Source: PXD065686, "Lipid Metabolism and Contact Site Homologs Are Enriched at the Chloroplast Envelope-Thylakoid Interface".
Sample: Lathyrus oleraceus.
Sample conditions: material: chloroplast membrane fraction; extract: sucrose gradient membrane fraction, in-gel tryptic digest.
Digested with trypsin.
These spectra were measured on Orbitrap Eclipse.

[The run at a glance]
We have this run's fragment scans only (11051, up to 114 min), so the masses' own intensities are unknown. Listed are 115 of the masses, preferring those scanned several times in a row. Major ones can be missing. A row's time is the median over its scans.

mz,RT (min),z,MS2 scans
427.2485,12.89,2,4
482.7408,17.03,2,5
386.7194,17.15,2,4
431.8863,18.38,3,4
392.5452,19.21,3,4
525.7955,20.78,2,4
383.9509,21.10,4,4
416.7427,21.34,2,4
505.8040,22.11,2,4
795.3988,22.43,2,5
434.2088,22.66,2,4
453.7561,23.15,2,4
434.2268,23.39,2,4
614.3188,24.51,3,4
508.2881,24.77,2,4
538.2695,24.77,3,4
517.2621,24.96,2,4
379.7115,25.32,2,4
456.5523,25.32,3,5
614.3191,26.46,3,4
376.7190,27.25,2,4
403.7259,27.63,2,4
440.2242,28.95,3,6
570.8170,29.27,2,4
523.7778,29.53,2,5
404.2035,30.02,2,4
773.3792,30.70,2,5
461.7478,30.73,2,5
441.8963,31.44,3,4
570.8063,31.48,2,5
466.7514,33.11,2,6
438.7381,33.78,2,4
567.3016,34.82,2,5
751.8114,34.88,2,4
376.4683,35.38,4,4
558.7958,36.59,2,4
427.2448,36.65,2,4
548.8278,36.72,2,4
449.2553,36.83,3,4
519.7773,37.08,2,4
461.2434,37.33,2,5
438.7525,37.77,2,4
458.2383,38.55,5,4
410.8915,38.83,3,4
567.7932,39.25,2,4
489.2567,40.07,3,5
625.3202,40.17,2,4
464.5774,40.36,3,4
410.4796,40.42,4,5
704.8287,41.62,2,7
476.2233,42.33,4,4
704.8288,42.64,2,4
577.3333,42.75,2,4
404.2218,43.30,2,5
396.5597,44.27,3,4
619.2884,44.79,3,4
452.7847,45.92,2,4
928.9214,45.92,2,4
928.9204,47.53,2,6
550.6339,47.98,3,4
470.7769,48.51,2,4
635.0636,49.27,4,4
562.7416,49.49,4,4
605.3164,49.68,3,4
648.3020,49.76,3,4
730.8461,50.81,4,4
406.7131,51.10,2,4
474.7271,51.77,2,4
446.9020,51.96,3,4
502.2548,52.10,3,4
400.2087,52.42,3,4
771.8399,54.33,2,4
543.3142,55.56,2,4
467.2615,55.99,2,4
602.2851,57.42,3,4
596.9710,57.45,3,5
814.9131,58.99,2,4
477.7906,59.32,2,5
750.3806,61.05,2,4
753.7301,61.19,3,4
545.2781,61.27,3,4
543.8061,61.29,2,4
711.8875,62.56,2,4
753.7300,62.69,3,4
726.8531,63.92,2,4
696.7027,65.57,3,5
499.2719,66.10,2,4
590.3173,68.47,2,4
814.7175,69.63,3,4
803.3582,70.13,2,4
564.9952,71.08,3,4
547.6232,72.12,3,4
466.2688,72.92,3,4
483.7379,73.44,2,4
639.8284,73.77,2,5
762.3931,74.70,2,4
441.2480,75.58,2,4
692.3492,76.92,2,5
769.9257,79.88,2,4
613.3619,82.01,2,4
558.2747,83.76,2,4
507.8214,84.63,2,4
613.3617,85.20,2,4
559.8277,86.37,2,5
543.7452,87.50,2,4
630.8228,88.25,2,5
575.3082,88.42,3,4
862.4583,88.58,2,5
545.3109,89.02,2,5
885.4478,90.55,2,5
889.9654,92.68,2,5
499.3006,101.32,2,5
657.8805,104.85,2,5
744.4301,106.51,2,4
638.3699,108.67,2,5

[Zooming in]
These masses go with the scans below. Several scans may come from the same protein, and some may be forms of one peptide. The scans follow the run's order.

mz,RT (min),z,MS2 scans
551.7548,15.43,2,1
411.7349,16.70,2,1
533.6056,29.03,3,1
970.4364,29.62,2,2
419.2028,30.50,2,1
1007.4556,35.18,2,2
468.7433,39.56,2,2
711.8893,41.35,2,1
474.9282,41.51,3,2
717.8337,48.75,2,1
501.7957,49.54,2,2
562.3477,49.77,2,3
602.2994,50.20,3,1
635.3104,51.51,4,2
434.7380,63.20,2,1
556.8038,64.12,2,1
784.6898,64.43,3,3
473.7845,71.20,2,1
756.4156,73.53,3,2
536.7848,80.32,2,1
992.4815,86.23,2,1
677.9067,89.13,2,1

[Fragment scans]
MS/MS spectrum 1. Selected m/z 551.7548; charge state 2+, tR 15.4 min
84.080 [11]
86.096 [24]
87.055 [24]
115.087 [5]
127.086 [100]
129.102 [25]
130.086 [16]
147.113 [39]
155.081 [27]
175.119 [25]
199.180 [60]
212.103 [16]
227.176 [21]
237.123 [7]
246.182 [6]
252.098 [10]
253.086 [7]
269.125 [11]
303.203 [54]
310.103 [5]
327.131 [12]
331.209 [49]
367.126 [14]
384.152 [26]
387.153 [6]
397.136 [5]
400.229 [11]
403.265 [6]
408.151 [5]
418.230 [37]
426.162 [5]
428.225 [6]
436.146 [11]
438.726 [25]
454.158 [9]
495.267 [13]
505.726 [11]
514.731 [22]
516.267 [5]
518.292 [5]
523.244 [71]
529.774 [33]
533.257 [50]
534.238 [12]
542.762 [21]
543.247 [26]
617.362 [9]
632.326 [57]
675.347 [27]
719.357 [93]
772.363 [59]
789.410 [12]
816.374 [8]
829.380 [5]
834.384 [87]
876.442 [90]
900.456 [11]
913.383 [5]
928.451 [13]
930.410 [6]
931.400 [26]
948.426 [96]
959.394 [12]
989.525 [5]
Ions assigned: 127.09 a2, 948.43 y9, 719.36 y7, 834.38 y8, 523.24 y10^2+, 632.33 y6, 303.20 y3, 533.26 y5, 147.11 y1, 418.23 y4, 155.08 b2, 384.15 b4, 543.25 parent-NH3^2+, 931.40 y9-NH3, 129.10 y1-H2O, 87.06 immonium N, 514.73 y10-NH3^2+, 130.09 y1-NH3, 212.10 int(PN), 367.13 b4-NH3, 327.13 int(PND), 84.08 immonium K-NH3, 269.13 b3, 252.10 b3-NH3, 454.16 b5-NH3, 816.37 y8-H2O, 930.41 y9-H2O, 246.18 y2, 387.15 int(VDDG)
Peptide: GPNDSVDDGVK
ID confidence: high, 99%
Protein: Protein LUTEIN DEFICIENT 5, chloroplastic (KIW84_033458, A0A9D4XWY2)

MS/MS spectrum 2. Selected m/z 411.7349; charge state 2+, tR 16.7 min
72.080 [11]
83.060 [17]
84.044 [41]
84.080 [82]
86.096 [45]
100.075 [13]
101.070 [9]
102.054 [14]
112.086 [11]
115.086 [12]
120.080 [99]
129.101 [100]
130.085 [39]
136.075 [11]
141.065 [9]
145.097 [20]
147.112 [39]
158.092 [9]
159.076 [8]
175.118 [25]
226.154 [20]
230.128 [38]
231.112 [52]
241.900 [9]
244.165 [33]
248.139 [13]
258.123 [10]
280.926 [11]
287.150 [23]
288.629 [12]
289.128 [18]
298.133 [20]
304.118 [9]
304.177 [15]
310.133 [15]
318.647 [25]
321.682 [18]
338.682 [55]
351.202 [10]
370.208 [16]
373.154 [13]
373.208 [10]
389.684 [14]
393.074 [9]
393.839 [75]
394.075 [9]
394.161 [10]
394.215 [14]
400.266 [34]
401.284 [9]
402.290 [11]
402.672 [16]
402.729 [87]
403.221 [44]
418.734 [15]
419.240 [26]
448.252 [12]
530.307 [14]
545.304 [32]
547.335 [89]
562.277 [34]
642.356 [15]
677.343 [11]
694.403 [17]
Ions assigned: -
Peptide: unidentified

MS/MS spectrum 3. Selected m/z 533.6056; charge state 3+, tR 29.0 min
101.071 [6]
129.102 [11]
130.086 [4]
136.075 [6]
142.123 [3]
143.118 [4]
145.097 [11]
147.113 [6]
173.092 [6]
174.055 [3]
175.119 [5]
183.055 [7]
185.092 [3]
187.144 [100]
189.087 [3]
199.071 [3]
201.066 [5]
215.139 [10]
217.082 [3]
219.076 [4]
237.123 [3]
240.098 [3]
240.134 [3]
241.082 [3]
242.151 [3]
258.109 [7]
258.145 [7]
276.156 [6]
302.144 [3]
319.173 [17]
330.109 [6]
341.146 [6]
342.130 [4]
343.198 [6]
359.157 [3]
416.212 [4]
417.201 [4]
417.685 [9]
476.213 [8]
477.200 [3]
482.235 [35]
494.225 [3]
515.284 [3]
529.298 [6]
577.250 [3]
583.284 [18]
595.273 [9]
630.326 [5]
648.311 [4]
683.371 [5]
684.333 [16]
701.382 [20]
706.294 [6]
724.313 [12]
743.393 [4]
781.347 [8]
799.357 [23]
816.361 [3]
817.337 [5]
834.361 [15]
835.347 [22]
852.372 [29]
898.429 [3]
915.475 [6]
Ions assigned: 482.24 y4, 799.36 y7, 701.38 b7, 583.28 y5, 319.17 y3, 684.33 y6, 145.10 a2, 781.35 y7-H2O, 136.08 immonium Y, 529.30 b5, 173.09 b2, 915.48 b9, 683.37 b7-H2O, 175.12 y1, 417.20 int(VDTT), 648.31 y12-H2O^2+, 416.21 int(KDTA), 898.43 y8, 302.14 y3-NH3
Peptide: TAIKDTAVDTTYGSR
ID confidence: high, 99%
Protein: Uncharacterized protein (KIW84_025146, A0A9D4YID1)

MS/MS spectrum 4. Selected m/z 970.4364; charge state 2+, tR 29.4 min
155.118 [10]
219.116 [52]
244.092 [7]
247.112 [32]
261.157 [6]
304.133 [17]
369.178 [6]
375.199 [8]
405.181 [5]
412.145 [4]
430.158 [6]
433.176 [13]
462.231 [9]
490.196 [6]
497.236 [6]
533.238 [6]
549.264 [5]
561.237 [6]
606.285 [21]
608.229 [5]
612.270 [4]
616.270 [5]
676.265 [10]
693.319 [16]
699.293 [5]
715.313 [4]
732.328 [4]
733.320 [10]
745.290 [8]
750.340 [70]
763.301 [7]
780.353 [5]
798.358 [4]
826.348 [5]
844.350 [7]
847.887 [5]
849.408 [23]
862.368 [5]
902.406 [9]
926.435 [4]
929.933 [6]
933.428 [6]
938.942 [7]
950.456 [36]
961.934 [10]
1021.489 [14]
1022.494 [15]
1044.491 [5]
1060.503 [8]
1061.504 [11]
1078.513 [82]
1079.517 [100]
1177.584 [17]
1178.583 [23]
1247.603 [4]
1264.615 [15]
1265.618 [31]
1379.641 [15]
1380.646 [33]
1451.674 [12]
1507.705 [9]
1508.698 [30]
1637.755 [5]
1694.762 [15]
Ions assigned: 1079.52 y12 isotope, 1078.51 y12, 750.34 y8, 219.12 a2, 950.46 y10, 247.11 b2, 849.41 y9, 1178.58 y13 isotope, 606.29 y6, 304.13 b3, 1177.58 y13, 693.32 y7, 1264.62 y14, 1022.49 y11 isotope, 1379.64 y15, 1021.49 y11, 433.18 b4, 733.32 y8-NH3, 961.93 parent-NH3^2+, 676.27 b7, 1507.71 y17, 462.23 y4, 1060.50 y12-H2O, 745.29 b8-H2O, 375.20 y3, 763.30 b8, 244.09 int(GEG), 844.35 b9-H2O, 561.24 b6, 497.24 b6-CH4SO, 533.24 a6, 369.18 b4-CH4SO, 490.20 b5, 933.43 y10-NH3, 261.16 y2, 549.26 y5, 405.18 a4, 699.29 b8-CH4SO, 862.37 b9, 732.33 y8-H2O
Peptide: M(+15.99)VGEGADSVGATVGSGSSNNK
ID confidence: high, 99%
Protein: a variant or close relative of Chaperone protein ClpC, chloroplastic (P35100)

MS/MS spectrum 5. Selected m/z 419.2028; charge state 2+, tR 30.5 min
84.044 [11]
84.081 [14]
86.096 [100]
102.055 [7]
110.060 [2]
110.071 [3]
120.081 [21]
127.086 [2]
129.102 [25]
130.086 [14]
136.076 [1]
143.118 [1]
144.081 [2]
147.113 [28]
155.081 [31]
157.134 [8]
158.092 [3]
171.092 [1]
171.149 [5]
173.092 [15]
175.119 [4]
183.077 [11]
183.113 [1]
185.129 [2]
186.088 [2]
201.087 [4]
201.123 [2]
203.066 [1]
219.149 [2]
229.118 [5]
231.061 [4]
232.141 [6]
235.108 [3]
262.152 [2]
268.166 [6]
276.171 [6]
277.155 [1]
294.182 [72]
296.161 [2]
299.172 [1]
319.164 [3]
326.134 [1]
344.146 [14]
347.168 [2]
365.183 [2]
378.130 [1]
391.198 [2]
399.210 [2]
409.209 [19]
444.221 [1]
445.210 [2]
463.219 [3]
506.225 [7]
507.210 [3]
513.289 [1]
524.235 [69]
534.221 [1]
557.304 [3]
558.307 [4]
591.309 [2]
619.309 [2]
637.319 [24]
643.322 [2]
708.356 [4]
Ions assigned: 86.10 immonium L/I, 294.18 y2, 524.24 y4, 147.11 y1, 129.10 y1-H2O, 637.32 y5, 120.08 immonium F, 409.21 y3, 173.09 a2, 344.15 int(IDD), 84.08 immonium K-NH3, 130.09 y1-NH3, 183.08 b2-H2O, 84.04 immonium E-H2O, 157.13 int(AI-CO), 506.23 y4-H2O, 102.06 a1, 276.17 y2-H2O, 229.12 int(ID), 708.36 y6, 231.06 int(DD), 201.09 b2, 319.16 y5^2+, 507.21 y4-NH3, 619.31 y5-H2O, 201.12 int(ID-CO), 185.13 int(AI), 391.20 y3-H2O, 296.16 b3-H2O, 203.07 int(DD-CO), 277.16 y2-NH3, 378.13 int(DDF)
Peptide: EAIDDFK
ID confidence: high, 99%
Protein: Translocon at the outer membrane of chloroplasts 64 (TOC64, Q9MUK5)

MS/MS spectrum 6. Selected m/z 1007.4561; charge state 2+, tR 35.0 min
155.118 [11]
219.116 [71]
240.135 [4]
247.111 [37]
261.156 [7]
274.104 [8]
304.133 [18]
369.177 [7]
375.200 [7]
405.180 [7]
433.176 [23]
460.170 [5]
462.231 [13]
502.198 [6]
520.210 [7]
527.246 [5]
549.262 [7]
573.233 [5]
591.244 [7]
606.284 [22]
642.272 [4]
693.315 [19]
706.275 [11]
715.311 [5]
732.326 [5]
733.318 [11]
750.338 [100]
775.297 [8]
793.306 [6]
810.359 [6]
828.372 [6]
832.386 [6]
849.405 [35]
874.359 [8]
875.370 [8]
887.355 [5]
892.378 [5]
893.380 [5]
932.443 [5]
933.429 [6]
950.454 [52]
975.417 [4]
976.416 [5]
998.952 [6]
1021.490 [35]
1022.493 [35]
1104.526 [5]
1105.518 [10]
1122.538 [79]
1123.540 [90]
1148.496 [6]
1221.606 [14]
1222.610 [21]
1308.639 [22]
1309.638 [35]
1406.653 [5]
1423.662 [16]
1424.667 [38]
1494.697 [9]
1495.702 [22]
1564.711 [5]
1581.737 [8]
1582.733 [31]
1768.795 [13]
Ions assigned: 750.34 y8, 1123.54 y12 isotope, 1122.54 y12, 219.12 a2, 950.45 y10, 247.11 b2, 1022.49 y11 isotope, 1021.49 y11, 849.41 y9, 1309.64 y14 isotope, 433.18 b4, 606.28 y6, 1308.64 y14, 693.32 y7, 304.13 b3, 1423.66 y15, 1221.61 y13, 462.23 y4, 706.28 b7, 733.32 y8-NH3, 1105.52 y12-NH3, 1494.70 y16, 274.10 int(GES), 1581.74 y17, 875.37 b9-H2O isotope, 874.36 b9-H2O, 775.30 b8-H2O, 375.20 y3, 520.21 b5, 591.24 b6, 549.26 y5, 405.18 a4, 261.16 y2, 369.18 b4-CH4SO, 828.37 b9-CH4SO, 793.31 b8, 933.43 y10-NH3, 832.39 y9-NH3, 998.95 parent-NH3^2+, 502.20 b5-H2O, 732.33 y8-H2O, 893.38 b9 isotope, 892.38 b9, 573.23 b6-H2O, 1564.71 y17-NH3, 932.44 y10-H2O, 1104.53 y12-H2O, 1406.65 y15-NH3, 527.25 b6-CH4SO, 976.42 b10-H2O isotope, 975.42 b10-H2O, 642.27 b7-CH4SO, 240.14 b3-CH4SO
Peptide: M(+15.99)VGESADSVTATVGSGSSNNK
ID confidence: high, 99%
Protein: Chaperone protein ClpC, chloroplastic (P35100)

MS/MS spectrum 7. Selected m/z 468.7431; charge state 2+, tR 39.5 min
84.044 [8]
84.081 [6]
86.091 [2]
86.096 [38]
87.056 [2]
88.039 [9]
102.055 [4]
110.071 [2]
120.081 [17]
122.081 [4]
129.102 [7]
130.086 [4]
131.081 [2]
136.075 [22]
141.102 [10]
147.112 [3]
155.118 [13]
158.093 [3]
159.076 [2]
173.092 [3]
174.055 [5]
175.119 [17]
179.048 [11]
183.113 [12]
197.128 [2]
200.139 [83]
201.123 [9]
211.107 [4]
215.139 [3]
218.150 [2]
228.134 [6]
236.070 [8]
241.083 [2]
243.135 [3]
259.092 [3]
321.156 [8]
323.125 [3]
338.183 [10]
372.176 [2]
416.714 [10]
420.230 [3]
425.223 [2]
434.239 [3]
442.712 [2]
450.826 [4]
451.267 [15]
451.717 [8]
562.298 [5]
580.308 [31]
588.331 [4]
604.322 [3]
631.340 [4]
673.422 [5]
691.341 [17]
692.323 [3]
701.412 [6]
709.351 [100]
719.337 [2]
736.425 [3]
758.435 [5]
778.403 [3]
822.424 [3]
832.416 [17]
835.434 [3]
Ions assigned: 709.35 y5, 200.14 a2, 86.10 immonium L/I, 580.31 y4, 136.08 immonium Y, 175.12 y1, 691.34 y5-H2O, 451.27 y3, 338.18 y2, 321.16 y2-NH3, 84.04 immonium E-H2O, 228.13 b2, 562.30 y4-H2O, 102.06 immonium E, 211.11 b2-NH3, 434.24 y3-NH3, 692.32 y5-NH3, 158.09 y1-NH3, 215.14 int(IE-CO), 243.14 int(IE), 259.09 int(EE), 87.06 a1, 372.18 int(IEE), 241.08 int(EE-H2O)
Peptide: NIEELYR
ID confidence: high, 99%
Protein: magnesium chelatase (KIW84_062817, A0A9D4W9D3)

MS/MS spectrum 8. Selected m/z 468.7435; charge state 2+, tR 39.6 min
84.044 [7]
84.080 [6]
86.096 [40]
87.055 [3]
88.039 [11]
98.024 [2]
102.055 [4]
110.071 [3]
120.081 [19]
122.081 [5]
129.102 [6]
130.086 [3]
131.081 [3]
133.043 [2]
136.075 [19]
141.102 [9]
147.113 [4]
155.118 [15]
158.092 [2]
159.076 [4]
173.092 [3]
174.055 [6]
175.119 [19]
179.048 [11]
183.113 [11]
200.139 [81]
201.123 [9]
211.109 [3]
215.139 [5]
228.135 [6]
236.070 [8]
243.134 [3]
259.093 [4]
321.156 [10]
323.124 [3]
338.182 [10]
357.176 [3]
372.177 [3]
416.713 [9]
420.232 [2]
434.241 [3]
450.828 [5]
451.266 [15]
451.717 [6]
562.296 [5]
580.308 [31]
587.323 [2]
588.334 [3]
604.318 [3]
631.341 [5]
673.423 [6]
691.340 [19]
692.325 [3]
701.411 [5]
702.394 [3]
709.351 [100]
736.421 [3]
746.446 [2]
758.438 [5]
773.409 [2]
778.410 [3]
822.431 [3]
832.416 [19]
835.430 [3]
Same precursor as scan 7 and at about the same time. The peaks in common include scan 7's b2, y1, y2, y3, y4 and y5.
Ions assigned: 709.35 y5, 200.14 a2, 86.10 immonium L/I, 580.31 y4, 175.12 y1, 136.08 immonium Y, 691.34 y5-H2O, 451.27 y3, 338.18 y2, 321.16 y2-NH3, 84.04 immonium E-H2O, 228.14 b2, 562.30 y4-H2O, 215.14 int(IE-CO), 259.09 int(EE), 102.06 immonium E, 692.33 y5-NH3, 372.18 int(IEE), 87.06 a1, 822.43 y6, 211.11 b2-NH3, 434.24 y3-NH3, 357.18 b3, 243.13 int(IE), 158.09 y1-NH3
Peptide: NIEELYR
ID confidence: high, 99%
Protein: magnesium chelatase (KIW84_062817, A0A9D4W9D3)

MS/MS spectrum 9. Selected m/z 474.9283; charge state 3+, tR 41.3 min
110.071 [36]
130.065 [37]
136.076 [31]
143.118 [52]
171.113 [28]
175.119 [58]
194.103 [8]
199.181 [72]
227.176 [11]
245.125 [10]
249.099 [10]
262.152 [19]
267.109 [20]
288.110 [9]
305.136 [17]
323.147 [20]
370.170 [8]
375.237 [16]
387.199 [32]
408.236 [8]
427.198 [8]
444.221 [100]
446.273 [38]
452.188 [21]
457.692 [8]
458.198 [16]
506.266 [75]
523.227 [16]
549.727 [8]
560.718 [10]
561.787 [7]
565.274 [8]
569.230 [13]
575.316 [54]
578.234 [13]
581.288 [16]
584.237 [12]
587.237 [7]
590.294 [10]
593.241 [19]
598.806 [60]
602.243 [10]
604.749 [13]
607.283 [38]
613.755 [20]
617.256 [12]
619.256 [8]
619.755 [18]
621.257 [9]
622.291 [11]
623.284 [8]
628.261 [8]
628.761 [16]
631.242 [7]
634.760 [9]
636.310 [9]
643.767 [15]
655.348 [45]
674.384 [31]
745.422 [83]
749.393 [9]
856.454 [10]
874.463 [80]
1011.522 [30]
Ions assigned: 745.42 y7, 874.46 y8, 506.27 y9^2+, 199.18 a2, 598.81 y11^2+, 175.12 y1, 575.32 y5, 143.12 int(IG-CO), 655.35 y12^2+, 446.27 y4, 110.07 immonium H, 674.38 y6, 1011.52 y9, 171.11 int(IG), 452.19 int(GQHE), 323.15 int(GQH), 267.11 int(HE), 262.15 y2, 375.24 y3, 227.18 b2, 249.10 int(HE-H2O), 856.45 y8-H2O, 245.13 y2-NH3, 590.29 y11-NH3^2+, 749.39 b7, 561.79 y10-NH3^2+
Peptide: IIGQHEAVEAISR
ID confidence: high, 99%
Protein: a variant or close relative of Chaperone protein ClpC, chloroplastic (P35100)

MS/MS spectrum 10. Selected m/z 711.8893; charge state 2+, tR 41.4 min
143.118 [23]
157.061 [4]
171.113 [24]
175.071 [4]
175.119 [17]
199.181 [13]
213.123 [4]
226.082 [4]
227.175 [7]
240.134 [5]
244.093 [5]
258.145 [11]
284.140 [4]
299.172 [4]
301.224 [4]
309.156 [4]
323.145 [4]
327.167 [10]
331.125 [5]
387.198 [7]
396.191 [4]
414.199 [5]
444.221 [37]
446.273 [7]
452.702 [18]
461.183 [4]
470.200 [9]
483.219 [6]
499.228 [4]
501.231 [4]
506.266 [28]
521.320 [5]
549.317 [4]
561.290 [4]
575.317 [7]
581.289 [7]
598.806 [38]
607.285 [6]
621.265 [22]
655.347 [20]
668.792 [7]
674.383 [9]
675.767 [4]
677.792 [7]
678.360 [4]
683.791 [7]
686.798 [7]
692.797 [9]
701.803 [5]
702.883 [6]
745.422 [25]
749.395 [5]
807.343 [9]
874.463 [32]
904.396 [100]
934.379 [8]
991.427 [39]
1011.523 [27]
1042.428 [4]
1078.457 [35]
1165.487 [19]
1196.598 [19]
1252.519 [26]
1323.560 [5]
Same neutral mass as scan 9, at another charge and at about the same time. Recurring here: that scan's y5, y6, y7, y8, y9, y9^2+, y11^2+ and y12^2+.
Ions assigned: 598.81 y11^2+, 874.46 y8, 506.27 y9^2+, 1011.52 y9, 745.42 y7, 655.35 y12^2+, 1196.60 y11, 175.12 y1, 199.18 a2, 674.38 y6, 227.18 b2, 575.32 y5, 446.27 y4, 702.88 parent-H2O^2+, 521.32 a5, 749.40 b7, 678.36 b6, 299.17 int(IGQ), 561.29 y10-H2O^2+, 323.15 int(GQH), 549.32 b5
Peptide: IIGQHEAVEAISR
ID confidence: high, 99%
Protein: a variant or close relative of Chaperone protein ClpC, chloroplastic (P35100)

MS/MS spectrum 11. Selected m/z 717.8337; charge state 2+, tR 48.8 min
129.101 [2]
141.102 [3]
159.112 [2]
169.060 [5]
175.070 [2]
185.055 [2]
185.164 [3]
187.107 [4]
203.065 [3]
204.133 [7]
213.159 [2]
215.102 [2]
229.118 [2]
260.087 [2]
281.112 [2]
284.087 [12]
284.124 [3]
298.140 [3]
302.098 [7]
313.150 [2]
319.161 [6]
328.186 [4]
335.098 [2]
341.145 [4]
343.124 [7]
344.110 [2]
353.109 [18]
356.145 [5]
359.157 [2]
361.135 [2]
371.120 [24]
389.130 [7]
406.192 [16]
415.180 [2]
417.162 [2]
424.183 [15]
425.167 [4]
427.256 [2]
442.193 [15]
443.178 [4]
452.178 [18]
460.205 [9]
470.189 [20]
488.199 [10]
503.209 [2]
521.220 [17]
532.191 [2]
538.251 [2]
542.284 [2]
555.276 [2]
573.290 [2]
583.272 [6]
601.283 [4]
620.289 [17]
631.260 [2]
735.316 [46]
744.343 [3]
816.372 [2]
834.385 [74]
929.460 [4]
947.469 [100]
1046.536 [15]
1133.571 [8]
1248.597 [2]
Ions assigned: 947.47 y9, 834.39 y8, 735.32 y7, 371.12 b4-H2O, 470.19 b5-H2O, 521.22 y5, 620.29 y6, 406.19 y4, 1046.54 y10, 284.09 b3-H2O, 488.20 b5, 460.21 a5, 1133.57 y11, 204.13 y2, 389.13 b4, 302.10 b3, 319.16 y3, 583.27 b6-H2O, 169.06 b2-H2O, 187.11 y2-NH3, 328.19 int(IVD), 601.28 b6, 929.46 y9-H2O, 185.16 int(VI-CO), 203.07 int(DS), 816.37 y8-H2O, 1248.60 y12, 427.26 int(VIVD), 260.09 int(GDS), 129.10 y1-H2O, 417.16 int(DVDS), 175.07 int(DS-CO), 359.16 y7-H2O^2+, 185.06 int(DS-H2O), 573.29 a6, 213.16 int(VI), 215.10 int(VD), 361.14 a4, 503.21 y5-H2O
Peptide: EGDSVIVDVDSDGK
ID confidence: high, 99%
Protein: Chaperone protein ClpC, chloroplastic (P35100)

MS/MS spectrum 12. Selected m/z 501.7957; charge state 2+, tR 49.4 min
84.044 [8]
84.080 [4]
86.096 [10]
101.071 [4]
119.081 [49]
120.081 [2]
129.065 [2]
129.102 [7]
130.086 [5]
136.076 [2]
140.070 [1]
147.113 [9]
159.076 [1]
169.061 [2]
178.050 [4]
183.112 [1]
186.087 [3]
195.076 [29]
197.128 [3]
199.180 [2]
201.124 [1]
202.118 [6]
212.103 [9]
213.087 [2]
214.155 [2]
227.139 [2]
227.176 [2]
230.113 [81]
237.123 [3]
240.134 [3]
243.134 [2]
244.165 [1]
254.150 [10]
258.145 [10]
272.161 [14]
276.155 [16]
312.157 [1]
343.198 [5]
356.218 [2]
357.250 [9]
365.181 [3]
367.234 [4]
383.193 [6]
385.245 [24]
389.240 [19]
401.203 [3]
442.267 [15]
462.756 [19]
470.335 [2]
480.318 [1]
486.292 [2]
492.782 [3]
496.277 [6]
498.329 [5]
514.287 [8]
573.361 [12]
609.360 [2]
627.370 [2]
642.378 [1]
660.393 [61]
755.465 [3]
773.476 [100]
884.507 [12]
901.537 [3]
Ions assigned: 773.48 y7, 230.11 b2, 660.39 y6, 385.25 int(ISAL), 389.24 y3, 276.16 y2, 442.27 y8-H2O^2+, 272.16 int(ISA), 573.36 y5, 884.51 y8-NH3, 258.15 y2-H2O, 254.15 int(ISA-H2O), 86.10 immonium L/I, 147.11 y1, 212.10 b2-H2O, 84.04 immonium E-H2O, 129.10 y1-H2O, 202.12 a2, 130.09 y1-NH3, 343.20 b3, 101.07 immonium Q, 84.08 immonium K-NH3, 755.47 y7-H2O, 901.54 y8, 213.09 b2-NH3, 243.13 int(IE), 199.18 int(LI-CO), 356.22 int(LIE), 227.18 int(LI), 159.08 int(SA), 201.12 int(IS), 642.38 y6-H2O, 183.11 int(IS-H2O)
Peptide: TQISALIEK
ID confidence: high, 99%
Protein: a variant or close relative of Chaperone protein ClpC, chloroplastic (P35100)

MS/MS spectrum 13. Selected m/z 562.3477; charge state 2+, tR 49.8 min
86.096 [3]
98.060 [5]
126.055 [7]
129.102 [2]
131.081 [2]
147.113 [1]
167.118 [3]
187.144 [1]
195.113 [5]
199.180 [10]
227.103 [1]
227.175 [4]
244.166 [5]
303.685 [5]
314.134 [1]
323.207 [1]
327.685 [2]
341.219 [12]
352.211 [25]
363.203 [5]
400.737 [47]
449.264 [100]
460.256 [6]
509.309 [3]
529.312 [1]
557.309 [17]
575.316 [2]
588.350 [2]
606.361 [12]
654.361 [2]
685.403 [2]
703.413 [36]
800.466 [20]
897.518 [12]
Ions assigned: 449.26 y9^2+, 400.74 y8^2+, 703.41 y7, 352.21 y7^2+, 800.47 y8, 557.31 int(PPPPPA), 341.22 y3, 606.36 y6, 897.52 y9, 199.18 a2, 460.26 int(PPPPA), 363.20 int(PPPA), 195.11 int(PP), 303.69 y6^2+, 244.17 y2, 227.18 b2, 86.10 immonium L/I, 167.12 int(PP-CO), 509.31 y5, 129.10 y1-H2O, 323.21 y3-H2O, 147.11 y1
Peptide: LLPPPPPAPPK
ID confidence: high, 99%
Protein: Translocon at the outer membrane of chloroplasts 64 (TOC64, Q9MUK5)

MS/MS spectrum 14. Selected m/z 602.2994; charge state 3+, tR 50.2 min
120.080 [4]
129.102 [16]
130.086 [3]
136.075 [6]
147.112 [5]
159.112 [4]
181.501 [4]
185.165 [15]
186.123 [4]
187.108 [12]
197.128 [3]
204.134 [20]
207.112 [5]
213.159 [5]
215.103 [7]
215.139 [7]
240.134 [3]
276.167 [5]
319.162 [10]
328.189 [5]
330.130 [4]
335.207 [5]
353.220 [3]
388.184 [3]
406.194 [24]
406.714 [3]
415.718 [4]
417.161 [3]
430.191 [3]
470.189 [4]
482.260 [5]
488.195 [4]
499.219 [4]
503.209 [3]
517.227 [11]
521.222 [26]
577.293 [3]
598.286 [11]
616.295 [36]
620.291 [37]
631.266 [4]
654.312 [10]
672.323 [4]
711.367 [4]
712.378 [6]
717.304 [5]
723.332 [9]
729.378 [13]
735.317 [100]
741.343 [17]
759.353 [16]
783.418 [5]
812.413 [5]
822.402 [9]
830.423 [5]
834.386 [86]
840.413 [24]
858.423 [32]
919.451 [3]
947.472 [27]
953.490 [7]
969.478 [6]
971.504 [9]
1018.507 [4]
Compared with scan 11, this peptide measures about 370.22 Da heavier. Shared peaks include scan 11's y2, y3, y4, y5, y6, y7, y8 and y9. Moved by the same mass: that scan's b3 to 672.32 (b6 here), b4 to 759.35 (b7 here), b5 to 858.42 (b8 here), b6 to 971.50 (b9 here).
Ions assigned: 735.32 y7, 834.39 y8, 620.29 y6, 616.30 y12-NH3^2+, 858.42 b8, 947.47 y9, 521.22 y5, 840.41 b8-H2O, 406.19 y4, 204.13 y2, 741.34 b7-H2O, 129.10 y1-H2O, 759.35 b7, 185.17 int(VI-CO), 187.11 y2-NH3, 654.31 b6-H2O, 319.16 y3, 971.50 b9, 215.10 int(VD), 215.14 a2, 953.49 b9-H2O, 147.11 y1, 328.19 int(IVD), 482.26 b4-H2O, 830.42 a8, 213.16 int(VI), 717.30 y7-H2O, 672.32 b6, 330.13 int(DVD), 186.12 y2-H2O, 388.18 y4-H2O, 417.16 int(DVDS), 130.09 y1-NH3, 503.21 y5-H2O, 353.22 b3-H2O, 430.19 int(KEGD)
Peptide: EIKEGDSVIVDVDSDGK
ID confidence: high, 99%
Protein: Chaperone protein ClpC, chloroplastic (P35100)

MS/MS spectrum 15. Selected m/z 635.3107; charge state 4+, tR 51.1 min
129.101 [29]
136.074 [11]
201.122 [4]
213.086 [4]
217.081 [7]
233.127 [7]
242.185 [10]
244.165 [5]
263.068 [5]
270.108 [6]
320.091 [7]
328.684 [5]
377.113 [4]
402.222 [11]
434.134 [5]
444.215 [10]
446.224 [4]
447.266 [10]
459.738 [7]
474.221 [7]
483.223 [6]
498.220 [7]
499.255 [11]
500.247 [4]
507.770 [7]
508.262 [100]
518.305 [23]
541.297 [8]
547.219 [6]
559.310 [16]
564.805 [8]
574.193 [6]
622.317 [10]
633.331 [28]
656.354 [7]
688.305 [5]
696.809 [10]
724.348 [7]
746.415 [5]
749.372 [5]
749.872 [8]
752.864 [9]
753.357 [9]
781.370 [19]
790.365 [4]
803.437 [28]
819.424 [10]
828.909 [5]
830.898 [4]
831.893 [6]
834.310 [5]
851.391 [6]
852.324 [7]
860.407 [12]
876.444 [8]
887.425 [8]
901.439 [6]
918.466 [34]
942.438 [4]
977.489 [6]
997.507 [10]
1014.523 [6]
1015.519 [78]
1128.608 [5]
Ions assigned: -
Peptide: unknown

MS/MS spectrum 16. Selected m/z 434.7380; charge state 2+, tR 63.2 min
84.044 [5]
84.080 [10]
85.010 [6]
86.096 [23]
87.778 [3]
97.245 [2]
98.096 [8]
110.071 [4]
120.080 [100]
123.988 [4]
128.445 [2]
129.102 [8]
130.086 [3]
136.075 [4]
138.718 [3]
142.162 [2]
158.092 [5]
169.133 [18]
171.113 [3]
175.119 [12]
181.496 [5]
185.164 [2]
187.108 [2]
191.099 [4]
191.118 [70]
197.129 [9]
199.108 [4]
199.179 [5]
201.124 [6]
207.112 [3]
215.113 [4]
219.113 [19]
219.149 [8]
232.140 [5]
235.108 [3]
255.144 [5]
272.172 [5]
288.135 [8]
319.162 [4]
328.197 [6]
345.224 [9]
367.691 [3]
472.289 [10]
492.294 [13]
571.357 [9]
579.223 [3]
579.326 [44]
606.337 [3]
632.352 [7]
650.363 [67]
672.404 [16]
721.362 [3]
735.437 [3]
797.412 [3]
Ions assigned: 120.08 immonium F, 191.12 a2, 650.36 y6, 579.33 y5, 86.10 immonium L/I, 219.11 b2, 492.29 y4, 175.12 y1, 345.22 y3, 632.35 y6-H2O, 328.20 y3-NH3, 158.09 y1-NH3, 232.14 y2, 215.11 y2-NH3, 171.11 int(LG), 207.11 int(SF-CO), 235.11 int(SF)
Peptide: AFASFLGR
ID confidence: high, 99%
Protein: HR-like lesion-inducer (KIW84_032082, A0A9D4XSC9)

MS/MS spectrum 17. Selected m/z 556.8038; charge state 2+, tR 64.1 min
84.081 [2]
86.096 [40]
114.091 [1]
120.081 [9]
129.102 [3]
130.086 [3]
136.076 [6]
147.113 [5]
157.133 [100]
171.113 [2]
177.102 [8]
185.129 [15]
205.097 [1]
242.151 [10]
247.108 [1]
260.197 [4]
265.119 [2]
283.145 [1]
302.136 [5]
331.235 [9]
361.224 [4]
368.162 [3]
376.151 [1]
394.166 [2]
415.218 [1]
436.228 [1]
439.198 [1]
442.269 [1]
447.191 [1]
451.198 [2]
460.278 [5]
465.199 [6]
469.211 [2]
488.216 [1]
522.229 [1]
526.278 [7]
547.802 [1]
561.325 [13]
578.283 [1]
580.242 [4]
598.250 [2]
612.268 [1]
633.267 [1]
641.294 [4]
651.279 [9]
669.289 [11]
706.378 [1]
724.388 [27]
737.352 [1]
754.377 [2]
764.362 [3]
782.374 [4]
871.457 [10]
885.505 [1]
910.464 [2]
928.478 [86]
Ions assigned: 157.13 a2, 928.48 y8, 86.10 immonium L/I, 724.39 y6, 185.13 b2, 561.33 y5, 242.15 b3, 871.46 y7, 120.08 immonium F, 331.24 y3, 177.10 int(GF-CO), 136.08 immonium Y, 465.20 int(YTEA), 460.28 y4, 147.11 y1, 302.14 int(TEA), 260.20 y2, 782.37 b7, 764.36 b7-H2O, 129.10 y1-H2O, 130.09 y1-NH3, 368.16 int(GFY), 469.21 int(GFYT), 910.46 y8-H2O, 265.12 int(YT), 754.38 a7, 171.11 int(IG), 84.08 immonium K-NH3, 415.22 int(TEAI), 442.27 y4-H2O, 547.80 parent-H2O^2+, 706.38 y6-H2O, 436.23 y7^2+, 247.11 int(YT-H2O), 205.10 int(GF)
Peptide: AIGFYTEAIK
ID confidence: high, 99%
Protein: Translocon at the outer membrane of chloroplasts 64 (TOC64, Q9MUK5)

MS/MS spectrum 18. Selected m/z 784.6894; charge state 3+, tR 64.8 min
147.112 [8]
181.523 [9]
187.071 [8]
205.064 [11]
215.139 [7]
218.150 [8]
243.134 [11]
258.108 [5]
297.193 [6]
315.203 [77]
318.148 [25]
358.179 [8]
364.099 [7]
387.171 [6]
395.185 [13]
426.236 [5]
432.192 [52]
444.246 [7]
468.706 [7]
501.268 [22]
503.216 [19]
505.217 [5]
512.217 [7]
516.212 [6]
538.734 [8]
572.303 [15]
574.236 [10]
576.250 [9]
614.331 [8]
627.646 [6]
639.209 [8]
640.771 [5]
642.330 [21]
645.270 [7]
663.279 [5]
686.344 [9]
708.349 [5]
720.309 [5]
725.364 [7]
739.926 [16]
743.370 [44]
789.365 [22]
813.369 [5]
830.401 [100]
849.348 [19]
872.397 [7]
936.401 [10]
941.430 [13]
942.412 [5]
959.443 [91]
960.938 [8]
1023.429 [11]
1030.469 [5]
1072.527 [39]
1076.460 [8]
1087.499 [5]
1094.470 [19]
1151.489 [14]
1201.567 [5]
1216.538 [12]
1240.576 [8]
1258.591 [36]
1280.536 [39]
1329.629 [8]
Ions assigned: -
Peptide: unknown

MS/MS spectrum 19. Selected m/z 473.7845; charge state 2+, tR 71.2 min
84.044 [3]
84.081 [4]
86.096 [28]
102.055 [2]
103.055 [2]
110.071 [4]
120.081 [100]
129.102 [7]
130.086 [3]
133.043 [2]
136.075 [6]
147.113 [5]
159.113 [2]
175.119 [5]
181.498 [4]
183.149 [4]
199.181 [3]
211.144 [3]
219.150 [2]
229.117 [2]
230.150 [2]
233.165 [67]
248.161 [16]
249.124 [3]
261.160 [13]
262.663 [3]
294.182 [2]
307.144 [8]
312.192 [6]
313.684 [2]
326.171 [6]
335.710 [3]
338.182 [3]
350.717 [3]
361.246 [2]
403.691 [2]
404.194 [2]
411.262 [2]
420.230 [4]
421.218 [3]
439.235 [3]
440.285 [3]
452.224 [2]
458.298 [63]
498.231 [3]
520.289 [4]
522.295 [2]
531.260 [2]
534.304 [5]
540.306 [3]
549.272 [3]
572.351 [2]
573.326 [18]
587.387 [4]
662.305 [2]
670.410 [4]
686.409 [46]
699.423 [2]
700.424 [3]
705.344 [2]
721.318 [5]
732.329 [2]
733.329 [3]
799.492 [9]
Ions assigned: 120.08 immonium F, 233.17 a2, 458.30 y4, 686.41 y6, 86.10 immonium L/I, 573.33 y5, 248.16 y2, 261.16 b2, 799.49 y7, 129.10 y1-H2O, 326.17 int(IDP), 312.19 int(PIT), 147.11 y1, 84.08 immonium K-NH3, 183.15 int(PI-CO), 440.29 y4-H2O, 130.09 y1-NH3, 211.14 int(PI), 230.15 y2-H2O, 294.18 int(PIT-H2O), 361.25 y3, 229.12 int(ID)
Peptide: FLIDPITK
ID confidence: high, 99%
Protein: magnesium chelatase (KIW84_062817, A0A9D4W9D3)

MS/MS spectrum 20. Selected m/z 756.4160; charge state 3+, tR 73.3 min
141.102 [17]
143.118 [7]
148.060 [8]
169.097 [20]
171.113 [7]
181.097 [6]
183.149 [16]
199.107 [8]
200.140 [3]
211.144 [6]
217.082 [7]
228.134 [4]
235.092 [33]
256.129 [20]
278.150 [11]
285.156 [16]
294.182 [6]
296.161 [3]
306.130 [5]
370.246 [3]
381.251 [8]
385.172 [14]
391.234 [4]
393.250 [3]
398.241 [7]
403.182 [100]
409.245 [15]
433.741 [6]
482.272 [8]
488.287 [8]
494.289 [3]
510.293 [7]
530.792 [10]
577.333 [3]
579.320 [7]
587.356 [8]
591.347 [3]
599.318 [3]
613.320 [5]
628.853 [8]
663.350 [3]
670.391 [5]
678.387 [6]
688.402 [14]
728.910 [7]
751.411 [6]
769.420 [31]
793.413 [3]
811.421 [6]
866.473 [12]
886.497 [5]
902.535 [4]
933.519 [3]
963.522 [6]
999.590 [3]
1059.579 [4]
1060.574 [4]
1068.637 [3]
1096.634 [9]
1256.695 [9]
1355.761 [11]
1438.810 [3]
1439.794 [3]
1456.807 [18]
Ions assigned: -
Peptide: no peptide assigned

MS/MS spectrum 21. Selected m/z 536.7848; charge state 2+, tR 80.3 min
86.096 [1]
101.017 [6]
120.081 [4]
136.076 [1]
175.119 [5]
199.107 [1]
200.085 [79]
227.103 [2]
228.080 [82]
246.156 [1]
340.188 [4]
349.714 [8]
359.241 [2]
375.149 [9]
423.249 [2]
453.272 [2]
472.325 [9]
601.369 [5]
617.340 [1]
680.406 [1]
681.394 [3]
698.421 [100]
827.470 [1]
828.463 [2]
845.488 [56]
Ions assigned: -
Peptide: none found

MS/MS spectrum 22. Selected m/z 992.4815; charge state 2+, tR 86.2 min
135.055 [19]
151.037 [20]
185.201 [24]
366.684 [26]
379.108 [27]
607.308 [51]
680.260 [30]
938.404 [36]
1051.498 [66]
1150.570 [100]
Ions assigned: 1150.57 y10, 1051.50 y9, 607.31 y5, 938.40 y8
Peptide: SGTLFDNVVITDDPEYAK
ID confidence: low, 60%
Protein: Calreticulin (KIW84_064128, A0A9D4WAS3), if the peptide is right

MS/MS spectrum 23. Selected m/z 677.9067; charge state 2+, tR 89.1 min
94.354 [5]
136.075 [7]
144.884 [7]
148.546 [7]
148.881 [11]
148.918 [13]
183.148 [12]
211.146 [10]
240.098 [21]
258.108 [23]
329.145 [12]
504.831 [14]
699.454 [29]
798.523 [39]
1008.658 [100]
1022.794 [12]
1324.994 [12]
Ions assigned: 1008.66 y9, 798.52 y7, 699.45 y6, 258.11 b3-H2O, 504.83 y9^2+, 329.15 b4-H2O, 183.15 int(PI-CO), 211.15 int(PI)
Peptide: SSTAPIVGLILQR
ID confidence: fairly high, 90%
Protein: magnesium chelatase (KIW84_062817, A0A9D4W9D3)

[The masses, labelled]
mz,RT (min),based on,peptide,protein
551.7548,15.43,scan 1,GPNDSVDDGVK,"Protein LUTEIN DEFICIENT 5, chloroplastic (A0A9D4XWY2)"
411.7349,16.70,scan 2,no label,-
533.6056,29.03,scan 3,TAIKDTAVDTTYGSR,Uncharacterized protein (A0A9D4YID1)
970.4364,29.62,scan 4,M(+15.99)VGEGADSVGATVGSGSSNNK,"a variant or close relative of Chaperone protein ClpC, chloroplastic (P35100)"
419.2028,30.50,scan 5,EAIDDFK,TOC64
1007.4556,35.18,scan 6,M(+15.99)VGESADSVTATVGSGSSNNK,"Chaperone protein ClpC, chloroplastic (P35100)"
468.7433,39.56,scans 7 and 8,NIEELYR,magnesium chelatase (A0A9D4W9D3)
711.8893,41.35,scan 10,IIGQHEAVEAISR,"a variant or close relative of Chaperone protein ClpC, chloroplastic (P35100)"
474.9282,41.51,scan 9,IIGQHEAVEAISR,"a variant or close relative of Chaperone protein ClpC, chloroplastic (P35100)"
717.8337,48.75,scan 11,EGDSVIVDVDSDGK,"Chaperone protein ClpC, chloroplastic (P35100)"
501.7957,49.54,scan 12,TQISALIEK,"a variant or close relative of Chaperone protein ClpC, chloroplastic (P35100)"
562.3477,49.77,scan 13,LLPPPPPAPPK,TOC64
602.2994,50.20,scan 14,EIKEGDSVIVDVDSDGK,"Chaperone protein ClpC, chloroplastic (P35100)"
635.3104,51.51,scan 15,no label,-
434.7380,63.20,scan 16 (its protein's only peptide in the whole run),AFASFLGR,HR-like lesion-inducer (A0A9D4XSC9) (rests on one peptide)
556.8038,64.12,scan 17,AIGFYTEAIK,TOC64
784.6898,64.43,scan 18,no label,-
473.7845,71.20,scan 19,FLIDPITK,magnesium chelatase (A0A9D4W9D3)
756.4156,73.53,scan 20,no label,-
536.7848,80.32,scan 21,no label,-
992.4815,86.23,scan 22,SGTLFDNVVITDDPEYAK (uncertain),"Calreticulin (A0A9D4WAS3), if the peptide is right"
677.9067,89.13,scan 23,SSTAPIVGLILQR,magnesium chelatase (A0A9D4W9D3)

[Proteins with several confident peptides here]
- Scans 4, 6, 9, 10, 11, 12 and 14: 6 peptides of Chaperone protein ClpC, chloroplastic (P35100) or of its close relatives.
- Scans 5, 13 and 17: 3 peptides of Translocon at the outer membrane of chloroplasts 64 (TOC64, Q9MUK5). These scans cover residues 46-56, 496-505 and 563-569 of its 593 residues.
- Scans 7, 8, 19 and 23: 3 peptides of magnesium chelatase (KIW84_062817, A0A9D4W9D3). These scans cover residues 320-332, 374-381 and 857-863 of its 1383 residues.